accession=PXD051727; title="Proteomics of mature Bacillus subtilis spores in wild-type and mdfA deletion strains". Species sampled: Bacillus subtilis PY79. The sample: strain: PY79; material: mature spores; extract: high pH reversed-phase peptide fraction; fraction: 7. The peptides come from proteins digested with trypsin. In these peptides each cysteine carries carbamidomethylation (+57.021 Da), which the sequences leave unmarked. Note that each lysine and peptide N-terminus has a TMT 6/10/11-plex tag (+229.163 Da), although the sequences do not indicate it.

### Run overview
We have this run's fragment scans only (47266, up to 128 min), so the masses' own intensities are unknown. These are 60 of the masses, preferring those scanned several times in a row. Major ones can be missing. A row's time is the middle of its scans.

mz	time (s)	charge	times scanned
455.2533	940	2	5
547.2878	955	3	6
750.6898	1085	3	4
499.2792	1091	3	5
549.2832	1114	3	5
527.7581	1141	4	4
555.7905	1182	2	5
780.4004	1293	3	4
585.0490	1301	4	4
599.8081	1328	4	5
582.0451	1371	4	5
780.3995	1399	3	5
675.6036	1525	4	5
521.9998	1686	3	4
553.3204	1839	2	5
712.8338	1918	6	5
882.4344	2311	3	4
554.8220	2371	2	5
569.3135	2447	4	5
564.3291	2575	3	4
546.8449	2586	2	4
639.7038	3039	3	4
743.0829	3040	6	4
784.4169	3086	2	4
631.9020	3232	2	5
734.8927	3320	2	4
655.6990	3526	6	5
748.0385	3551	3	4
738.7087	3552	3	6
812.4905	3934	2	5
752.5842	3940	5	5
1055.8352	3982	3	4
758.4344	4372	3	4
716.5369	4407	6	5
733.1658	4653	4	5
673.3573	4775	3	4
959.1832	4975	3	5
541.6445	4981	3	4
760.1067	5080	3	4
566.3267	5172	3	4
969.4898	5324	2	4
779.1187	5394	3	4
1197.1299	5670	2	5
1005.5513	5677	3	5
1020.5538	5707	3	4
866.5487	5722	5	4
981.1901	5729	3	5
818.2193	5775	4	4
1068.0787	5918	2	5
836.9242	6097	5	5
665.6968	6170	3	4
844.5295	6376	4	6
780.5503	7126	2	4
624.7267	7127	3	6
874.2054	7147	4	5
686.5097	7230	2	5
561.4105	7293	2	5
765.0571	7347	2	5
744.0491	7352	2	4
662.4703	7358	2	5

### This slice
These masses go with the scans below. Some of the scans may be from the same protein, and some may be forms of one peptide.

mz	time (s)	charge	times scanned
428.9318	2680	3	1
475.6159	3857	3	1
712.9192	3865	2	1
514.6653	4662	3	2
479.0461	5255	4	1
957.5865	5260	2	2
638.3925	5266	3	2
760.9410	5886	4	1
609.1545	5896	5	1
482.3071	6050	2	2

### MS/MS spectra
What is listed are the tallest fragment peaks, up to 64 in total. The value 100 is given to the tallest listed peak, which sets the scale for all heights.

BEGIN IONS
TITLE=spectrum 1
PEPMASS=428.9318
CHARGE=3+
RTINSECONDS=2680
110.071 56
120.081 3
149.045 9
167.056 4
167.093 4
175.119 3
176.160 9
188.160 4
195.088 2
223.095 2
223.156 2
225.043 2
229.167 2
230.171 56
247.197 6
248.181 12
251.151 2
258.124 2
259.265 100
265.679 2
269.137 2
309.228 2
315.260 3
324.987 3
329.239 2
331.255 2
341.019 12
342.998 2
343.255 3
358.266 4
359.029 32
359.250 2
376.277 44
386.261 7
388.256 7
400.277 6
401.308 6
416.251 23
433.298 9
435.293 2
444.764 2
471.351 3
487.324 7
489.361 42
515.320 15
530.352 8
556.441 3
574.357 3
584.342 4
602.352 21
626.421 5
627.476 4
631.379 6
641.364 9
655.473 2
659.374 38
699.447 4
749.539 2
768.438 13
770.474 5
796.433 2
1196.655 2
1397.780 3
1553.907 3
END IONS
Potential peptides:
* WVSGHLK, probability 0.99
Peak identities:
110.071 → immonium H
167.093 → internal-GH-CO
195.088 → internal-GH
223.156 → internal-HL-CO
230.171 → intact tag
251.151 → internal-HL
358.266 → y1-H2O
359.250 → y1-NH3
376.277 → y1
388.256 → a1
416.251 → b1
471.351 → y2-H2O
487.324 → a2
489.361 → y2
515.320 → b2
574.357 → a3
584.342 → b3-H2O
602.352 → b3
626.421 → y3
631.379 → a4
641.364 → b4-H2O
659.374 → b4
768.438 → a5
770.474 → y5
796.433 → b5

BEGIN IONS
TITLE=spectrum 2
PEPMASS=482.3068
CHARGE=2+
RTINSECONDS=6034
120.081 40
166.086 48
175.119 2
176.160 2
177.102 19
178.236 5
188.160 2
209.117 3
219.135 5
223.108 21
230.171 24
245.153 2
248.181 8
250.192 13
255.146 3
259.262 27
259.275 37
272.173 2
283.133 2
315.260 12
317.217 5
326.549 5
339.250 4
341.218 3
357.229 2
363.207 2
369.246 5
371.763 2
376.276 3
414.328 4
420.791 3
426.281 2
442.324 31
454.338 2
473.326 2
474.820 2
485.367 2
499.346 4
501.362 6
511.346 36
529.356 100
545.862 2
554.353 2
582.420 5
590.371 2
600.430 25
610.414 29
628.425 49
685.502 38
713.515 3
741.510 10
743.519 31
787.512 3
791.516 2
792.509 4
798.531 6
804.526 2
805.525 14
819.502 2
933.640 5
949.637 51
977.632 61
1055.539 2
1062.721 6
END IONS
Potential peptides:
* IVSVLGF, probability 0.90
Peak identities:
120.081 → immonium F
166.086 → y1
223.108 → y2
230.171 → intact tag
315.260 → a1
414.328 → a2
442.324 → b2
501.362 → a3
511.346 → b3-H2O
529.356 → b3
600.430 → a4
610.414 → b4-H2O
628.425 → b4
713.515 → a5
741.510 → b5
798.531 → b6

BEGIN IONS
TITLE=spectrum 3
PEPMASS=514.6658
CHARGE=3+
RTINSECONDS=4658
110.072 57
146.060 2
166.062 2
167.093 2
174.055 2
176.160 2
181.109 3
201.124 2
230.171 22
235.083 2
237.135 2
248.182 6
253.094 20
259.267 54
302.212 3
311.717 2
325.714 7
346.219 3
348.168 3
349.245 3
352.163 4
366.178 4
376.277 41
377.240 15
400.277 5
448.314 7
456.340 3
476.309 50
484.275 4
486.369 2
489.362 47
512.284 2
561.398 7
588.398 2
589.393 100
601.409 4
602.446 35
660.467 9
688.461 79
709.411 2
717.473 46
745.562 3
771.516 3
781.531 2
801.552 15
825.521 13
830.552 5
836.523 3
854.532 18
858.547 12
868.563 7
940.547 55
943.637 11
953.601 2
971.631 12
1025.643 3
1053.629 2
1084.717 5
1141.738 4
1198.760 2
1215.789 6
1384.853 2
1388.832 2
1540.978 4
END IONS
Potential peptides:
* FVLVHDIIK, probability 0.99
Peak identities:
110.072 → immonium H
230.171 → intact tag
237.135 → internal-VH
253.094 → internal-HD
349.245 → a1
352.163 → internal-VHD
366.178 → internal-HDI
376.277 → y1
377.240 → b1
448.314 → a2
476.309 → b2
489.362 → y2
561.398 → a3
589.393 → b3
602.446 → y3
660.467 → a4
688.461 → b4
717.473 → y4
825.521 → b5
836.523 → y5-H2O
854.532 → y5
940.547 → b6
953.601 → y6
1025.643 → a7
1053.629 → b7

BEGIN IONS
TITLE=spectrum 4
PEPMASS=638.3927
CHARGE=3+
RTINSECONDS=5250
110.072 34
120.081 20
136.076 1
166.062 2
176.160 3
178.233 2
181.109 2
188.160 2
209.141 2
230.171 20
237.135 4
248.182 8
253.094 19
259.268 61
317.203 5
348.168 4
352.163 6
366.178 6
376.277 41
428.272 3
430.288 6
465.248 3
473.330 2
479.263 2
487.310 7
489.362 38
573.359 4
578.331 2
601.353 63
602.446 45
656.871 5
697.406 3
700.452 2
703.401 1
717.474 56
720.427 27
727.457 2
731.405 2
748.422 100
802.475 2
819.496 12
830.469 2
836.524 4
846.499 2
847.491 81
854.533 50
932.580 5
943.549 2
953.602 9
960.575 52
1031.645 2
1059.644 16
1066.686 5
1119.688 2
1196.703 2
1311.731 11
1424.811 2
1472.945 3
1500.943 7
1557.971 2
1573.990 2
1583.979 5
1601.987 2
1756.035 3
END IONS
Relative to scan 3, the neutral mass is about 371.18 Da heavier. The peaks in common include that scan's y1, y2, y3, y4, y5 and y6. Shifted by that mass: that scan's b1 to 748.422 (b5 here), b2 to 847.491 (b6 here), b3 to 960.575 (b7 here), b4 to 1059.644 (b8 here), b5 to 1196.703 (b9 here).
Potential peptides:
* SLGNFVLVHDIIK, probability 0.99
Peak identities:
110.072 → immonium H
120.081 → immonium F
209.141 → internal-VH-CO
230.171 → intact tag
237.135 → internal-VH
253.094 → internal-HD
317.203 → b1
352.163 → internal-VHD
366.178 → internal-HDI
376.277 → y1
430.288 → b2
465.248 → internal-LVHD
479.263 → internal-HDII
487.310 → b3
489.362 → y2
573.359 → a4
601.353 → b4
602.446 → y3
700.452 → y4-NH3
717.474 → y4
720.427 → a5
748.422 → b5
819.496 → a6
830.469 → b6-NH3
836.524 → y5-H2O
847.491 → b6
854.533 → y5
932.580 → a7
943.549 → b7-NH3
953.602 → y6
960.575 → b7
1031.645 → a8
1059.644 → b8
1066.686 → y7
1196.703 → b9
1311.731 → b10
1424.811 → b11

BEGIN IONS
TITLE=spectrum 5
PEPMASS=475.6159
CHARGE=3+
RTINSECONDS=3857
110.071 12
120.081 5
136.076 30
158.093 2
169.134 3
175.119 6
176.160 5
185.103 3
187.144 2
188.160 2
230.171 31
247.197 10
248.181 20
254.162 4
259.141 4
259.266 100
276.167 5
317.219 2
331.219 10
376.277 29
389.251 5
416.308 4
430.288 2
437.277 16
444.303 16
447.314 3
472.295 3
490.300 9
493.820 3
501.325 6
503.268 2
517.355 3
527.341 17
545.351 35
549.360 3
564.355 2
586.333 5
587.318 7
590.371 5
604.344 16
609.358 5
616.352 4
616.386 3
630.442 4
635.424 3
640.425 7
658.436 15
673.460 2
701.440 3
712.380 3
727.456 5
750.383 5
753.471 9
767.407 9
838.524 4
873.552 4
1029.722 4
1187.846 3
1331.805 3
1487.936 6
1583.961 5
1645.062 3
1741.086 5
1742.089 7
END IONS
Potential peptides:
* TITLYNTLTR, probability 0.99
Peak identities:
136.076 → immonium Y
158.093 → y1-NH3
175.119 → y1
230.171 → intact tag
259.141 → y2-NH3
276.167 → y2
331.219 → b1
389.251 → y3
416.308 → a2
444.303 → b2
490.300 → y4
517.355 → a3
527.341 → b3-H2O
545.351 → b3
586.333 → y5-H2O
587.318 → y5-NH3
604.344 → y5
630.442 → a4
640.425 → b4-H2O
658.436 → b4
750.383 → y6-NH3
767.407 → y6

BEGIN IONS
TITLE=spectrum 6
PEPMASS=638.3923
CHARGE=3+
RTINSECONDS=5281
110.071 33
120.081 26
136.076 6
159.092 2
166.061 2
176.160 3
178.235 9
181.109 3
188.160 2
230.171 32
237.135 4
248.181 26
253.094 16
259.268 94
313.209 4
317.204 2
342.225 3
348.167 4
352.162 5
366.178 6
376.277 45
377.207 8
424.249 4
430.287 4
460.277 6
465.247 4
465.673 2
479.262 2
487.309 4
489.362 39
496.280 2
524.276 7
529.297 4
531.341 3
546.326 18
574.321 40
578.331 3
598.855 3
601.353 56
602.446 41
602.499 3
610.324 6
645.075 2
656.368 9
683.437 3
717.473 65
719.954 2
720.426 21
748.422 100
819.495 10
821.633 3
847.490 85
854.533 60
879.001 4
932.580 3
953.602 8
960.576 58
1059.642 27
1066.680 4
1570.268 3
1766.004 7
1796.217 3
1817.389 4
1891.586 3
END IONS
The same precursor as scan 4. Shared peaks include scan 4's b8, y1, y2, y3, y4, y5, y6 and y7.
Potential peptides:
* SLGNFVLVHDIIK, probability 0.99
Peak identities:
110.071 → immonium H
120.081 → immonium F
230.171 → intact tag
237.135 → internal-VH
253.094 → internal-HD
317.204 → b1
352.162 → internal-VHD
366.178 → internal-HDI
376.277 → y1
430.287 → b2
465.247 → internal-LVHD
479.262 → internal-HDII
487.309 → b3
489.362 → y2
598.855 → b9++
601.353 → b4
602.446 → y3
656.368 → b10++
717.473 → y4
720.426 → a5
748.422 → b5
819.495 → a6
847.490 → b6
854.533 → y5
932.580 → a7
953.602 → y6
960.576 → b7
1059.642 → b8
1066.680 → y7

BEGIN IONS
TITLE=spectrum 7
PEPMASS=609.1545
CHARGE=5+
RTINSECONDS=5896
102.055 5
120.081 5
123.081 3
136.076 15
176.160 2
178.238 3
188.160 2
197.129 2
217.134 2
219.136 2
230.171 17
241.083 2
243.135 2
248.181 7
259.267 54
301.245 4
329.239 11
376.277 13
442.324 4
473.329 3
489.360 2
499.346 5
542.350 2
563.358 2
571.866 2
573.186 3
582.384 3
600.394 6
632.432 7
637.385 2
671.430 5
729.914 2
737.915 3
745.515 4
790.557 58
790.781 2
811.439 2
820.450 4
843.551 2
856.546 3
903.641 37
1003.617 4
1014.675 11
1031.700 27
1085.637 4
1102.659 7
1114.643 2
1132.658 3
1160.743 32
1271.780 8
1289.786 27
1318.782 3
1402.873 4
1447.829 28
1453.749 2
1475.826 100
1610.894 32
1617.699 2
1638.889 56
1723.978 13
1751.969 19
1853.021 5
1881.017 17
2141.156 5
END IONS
Potential peptides:
* VIGTAAGFRPFEYLEEQIGKK picked at isotope +1, probability 0.99
Peak identities:
102.055 → immonium E
120.081 → immonium F
136.076 → immonium Y
230.171 → intact tag
243.135 → internal-LE
301.245 → a1
329.239 → b1
376.277 → y1
442.324 → b2
499.346 → b3
571.866 → y6-H2O++
582.384 → b4-H2O
600.394 → b4
671.430 → b5
790.557 → y3
790.781 → y16+++
811.439 → b13-NH3++
903.641 → y4
1014.675 → y5-NH3
1031.700 → y5
1085.637 → b9-NH3
1102.659 → b9
1160.743 → y6
1271.780 → y7-H2O
1289.786 → y7
1402.873 → y8
1447.829 → a12
1475.826 → b12
1610.894 → a13
1638.889 → b13
1723.978 → a14
1751.969 → b14
1853.021 → a15
1881.017 → b15

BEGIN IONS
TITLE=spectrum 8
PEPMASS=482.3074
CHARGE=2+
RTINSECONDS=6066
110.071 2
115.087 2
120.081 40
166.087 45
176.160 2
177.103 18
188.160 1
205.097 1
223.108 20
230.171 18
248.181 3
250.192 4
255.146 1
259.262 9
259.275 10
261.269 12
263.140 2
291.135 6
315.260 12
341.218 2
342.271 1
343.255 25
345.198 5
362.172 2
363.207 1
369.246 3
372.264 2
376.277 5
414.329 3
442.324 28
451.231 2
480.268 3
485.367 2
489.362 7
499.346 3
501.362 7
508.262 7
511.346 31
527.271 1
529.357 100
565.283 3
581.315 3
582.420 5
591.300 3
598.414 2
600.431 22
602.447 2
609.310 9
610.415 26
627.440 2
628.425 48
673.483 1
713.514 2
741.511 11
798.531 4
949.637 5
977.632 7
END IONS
Same precursor as scan 2. The peaks in common include that scan's b2, b3, b4, b5, b6, y1 and y2.
Potential peptides:
* IVSVLGF, probability 0.99
Peak identities:
120.081 → immonium F
166.087 → y1
205.097 → y2-H2O
223.108 → y2
230.171 → intact tag
315.260 → a1
343.255 → b1
414.329 → a2
442.324 → b2
501.362 → a3
511.346 → b3-H2O
529.357 → b3
600.431 → a4
610.415 → b4-H2O
628.425 → b4
713.514 → a5
741.511 → b5
798.531 → b6

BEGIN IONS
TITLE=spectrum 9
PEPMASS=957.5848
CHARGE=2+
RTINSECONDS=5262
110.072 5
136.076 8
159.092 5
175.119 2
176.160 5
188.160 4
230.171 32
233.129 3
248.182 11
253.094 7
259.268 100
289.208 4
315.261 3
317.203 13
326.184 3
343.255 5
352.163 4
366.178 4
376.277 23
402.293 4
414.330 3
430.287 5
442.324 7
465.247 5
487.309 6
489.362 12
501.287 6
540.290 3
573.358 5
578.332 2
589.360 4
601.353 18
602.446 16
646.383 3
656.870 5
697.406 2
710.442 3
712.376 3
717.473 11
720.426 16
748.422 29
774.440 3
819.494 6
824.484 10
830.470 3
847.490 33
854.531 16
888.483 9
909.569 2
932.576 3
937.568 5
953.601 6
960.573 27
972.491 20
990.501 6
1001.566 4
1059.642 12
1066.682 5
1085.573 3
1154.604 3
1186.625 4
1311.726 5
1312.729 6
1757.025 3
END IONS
Potential peptides:
* SLGNFVLVHDIIK picked at isotope +1, probability 0.99
Peak identities:
110.072 → immonium H
230.171 → intact tag
253.094 → internal-HD
289.208 → a1
317.203 → b1
352.163 → internal-VHD
366.178 → internal-HDI
376.277 → y1
402.293 → a2
430.287 → b2
465.247 → internal-LVHD
487.309 → b3
489.362 → y2
573.358 → a4
601.353 → b4
602.446 → y3
717.473 → y4
720.426 → a5
748.422 → b5
819.494 → a6
830.470 → b6-NH3
847.490 → b6
854.531 → y5
932.576 → a7
953.601 → y6
960.573 → b7
1059.642 → b8
1066.682 → y7
1311.726 → b10
1312.729 → b10 iso1

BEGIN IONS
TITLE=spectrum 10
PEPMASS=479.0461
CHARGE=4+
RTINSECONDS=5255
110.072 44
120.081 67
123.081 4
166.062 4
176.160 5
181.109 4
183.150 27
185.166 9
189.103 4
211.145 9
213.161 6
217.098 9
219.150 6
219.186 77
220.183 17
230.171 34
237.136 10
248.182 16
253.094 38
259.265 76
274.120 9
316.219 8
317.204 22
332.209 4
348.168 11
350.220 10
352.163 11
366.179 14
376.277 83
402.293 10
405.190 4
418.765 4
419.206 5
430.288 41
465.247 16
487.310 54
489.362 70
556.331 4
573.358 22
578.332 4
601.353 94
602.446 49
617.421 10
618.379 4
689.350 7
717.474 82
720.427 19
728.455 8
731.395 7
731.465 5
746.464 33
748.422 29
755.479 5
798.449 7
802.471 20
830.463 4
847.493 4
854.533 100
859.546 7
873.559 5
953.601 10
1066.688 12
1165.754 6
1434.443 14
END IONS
The same neutral mass as scan 6, in a different charge state and at about the same time. The peaks in common include scan 6's b6, y1, y2, y3, y4, y5, y6 and y7.
Potential peptides:
* SLGNFVLVHDIIK, probability 0.99
Peak identities:
110.072 → immonium H
120.081 → immonium F
185.166 → internal-VL-CO
213.161 → internal-VL
230.171 → intact tag
237.136 → internal-VH
253.094 → internal-HD
317.204 → b1
350.220 → internal-LVH
352.163 → internal-VHD
366.179 → internal-HDI
376.277 → y1
402.293 → a2
418.765 → y5-H2O++
430.288 → b2
465.247 → internal-LVHD
487.310 → b3
489.362 → y2
573.358 → a4
601.353 → b4
602.446 → y3
717.474 → y4
720.427 → a5
731.395 → b5-NH3
748.422 → b5
830.463 → b6-NH3
847.493 → b6
854.533 → y5
953.601 → y6
1066.688 → y7
1165.754 → y8

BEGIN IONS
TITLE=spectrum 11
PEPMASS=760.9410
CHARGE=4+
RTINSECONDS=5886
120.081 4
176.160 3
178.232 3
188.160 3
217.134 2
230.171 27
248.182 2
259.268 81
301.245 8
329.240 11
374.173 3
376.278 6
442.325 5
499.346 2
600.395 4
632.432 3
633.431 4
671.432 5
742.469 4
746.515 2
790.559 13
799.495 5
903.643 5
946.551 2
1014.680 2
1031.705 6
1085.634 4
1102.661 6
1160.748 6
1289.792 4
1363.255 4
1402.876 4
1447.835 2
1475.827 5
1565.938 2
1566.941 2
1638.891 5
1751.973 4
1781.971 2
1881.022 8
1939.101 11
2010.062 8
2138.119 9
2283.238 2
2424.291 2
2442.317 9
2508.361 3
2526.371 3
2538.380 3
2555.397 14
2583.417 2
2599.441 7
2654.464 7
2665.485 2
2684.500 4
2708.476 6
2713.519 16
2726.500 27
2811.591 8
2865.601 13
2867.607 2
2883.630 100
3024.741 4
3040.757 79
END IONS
Potential peptides:
* VIGTAAGFRPFEYLEEQIGKK, probability 0.99
Peak identities:
120.081 → immonium F
230.171 → intact tag
301.245 → a1
329.240 → b1
374.173 → internal-PFE
376.278 → y1
442.325 → b2
499.346 → b3
600.395 → b4
671.432 → b5
742.469 → b6
790.559 → y3
799.495 → b7
903.643 → y4
1014.680 → y5-NH3
1031.705 → y5
1085.634 → b9-NH3
1102.661 → b9
1160.748 → y6
1289.792 → y7
1402.876 → y8
1447.835 → a12
1475.827 → b12
1565.938 → y9
1566.941 → y9 iso1
1638.891 → b13
1751.973 → b14
1881.022 → b15
1939.101 → y12
2010.062 → b16
2138.119 → b17
2599.441 → y19
2665.485 → b20
3040.757 → p

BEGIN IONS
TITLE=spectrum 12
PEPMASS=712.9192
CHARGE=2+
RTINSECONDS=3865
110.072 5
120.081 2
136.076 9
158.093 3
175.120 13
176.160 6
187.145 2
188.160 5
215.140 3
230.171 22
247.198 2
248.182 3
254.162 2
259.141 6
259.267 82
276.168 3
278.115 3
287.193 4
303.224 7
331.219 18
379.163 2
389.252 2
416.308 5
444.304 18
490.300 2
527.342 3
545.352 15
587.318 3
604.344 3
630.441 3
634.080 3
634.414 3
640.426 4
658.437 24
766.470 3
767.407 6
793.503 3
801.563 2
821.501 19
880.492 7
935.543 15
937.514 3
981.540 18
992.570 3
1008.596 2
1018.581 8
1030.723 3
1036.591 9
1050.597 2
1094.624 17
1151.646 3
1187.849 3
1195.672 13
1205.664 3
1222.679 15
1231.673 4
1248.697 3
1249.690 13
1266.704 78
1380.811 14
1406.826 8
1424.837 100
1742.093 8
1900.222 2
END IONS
The same neutral mass as scan 5, at another charge and at about the same time. The peaks in common include scan 5's b3, b4, y1, y2, y3, y4, y5 and y6.
Potential peptides:
* TITLYNTLTR, probability 0.99
Peak identities:
136.076 → immonium Y
158.093 → y1-NH3
175.120 → y1
230.171 → intact tag
259.141 → y2-NH3
276.168 → y2
303.224 → a1
331.219 → b1
379.163 → internal-YNT
389.252 → y3
416.308 → a2
444.304 → b2
490.300 → y4
527.342 → b3-H2O
545.352 → b3
587.318 → y5-NH3
604.344 → y5
630.441 → a4
640.426 → b4-H2O
658.437 → b4
767.407 → y6
793.503 → a5
821.501 → b5
880.492 → y7
935.543 → b6
981.540 → y8
1008.596 → a7
1018.581 → b7-H2O
1036.591 → b7
1094.624 → y9
1424.837 → p

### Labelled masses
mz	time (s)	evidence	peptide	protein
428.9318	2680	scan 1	WVSGHLK	yhcW
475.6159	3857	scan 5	TITLYNTLTR	cysS
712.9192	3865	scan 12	TITLYNTLTR	cysS
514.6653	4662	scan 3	FVLVHDIIK	cysS
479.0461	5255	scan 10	SLGNFVLVHDIIK	cysS
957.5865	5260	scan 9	SLGNFVLVHDIIK picked at isotope +1	cysS
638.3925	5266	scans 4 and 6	SLGNFVLVHDIIK	cysS
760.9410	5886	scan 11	VIGTAAGFRPFEYLEEQIGKK	yhcW
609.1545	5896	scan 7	VIGTAAGFRPFEYLEEQIGKK picked at isotope +1	yhcW
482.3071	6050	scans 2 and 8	IVSVLGF	cysS

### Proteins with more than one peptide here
- Scans 1, 7 and 11: 2 peptides of Putative phosphatase YhcW (yhcW, P54607). These scans cover residues 43-63 and 114-120 of its 220 residues.
- Scans 2, 3, 4, 5, 6, 8, 9, 10 and 12: 4 peptides of Cysteine--tRNA ligase (cysS, Q06752). These scans cover residues 2-11, 270-282 and 402-408 of its 466 residues.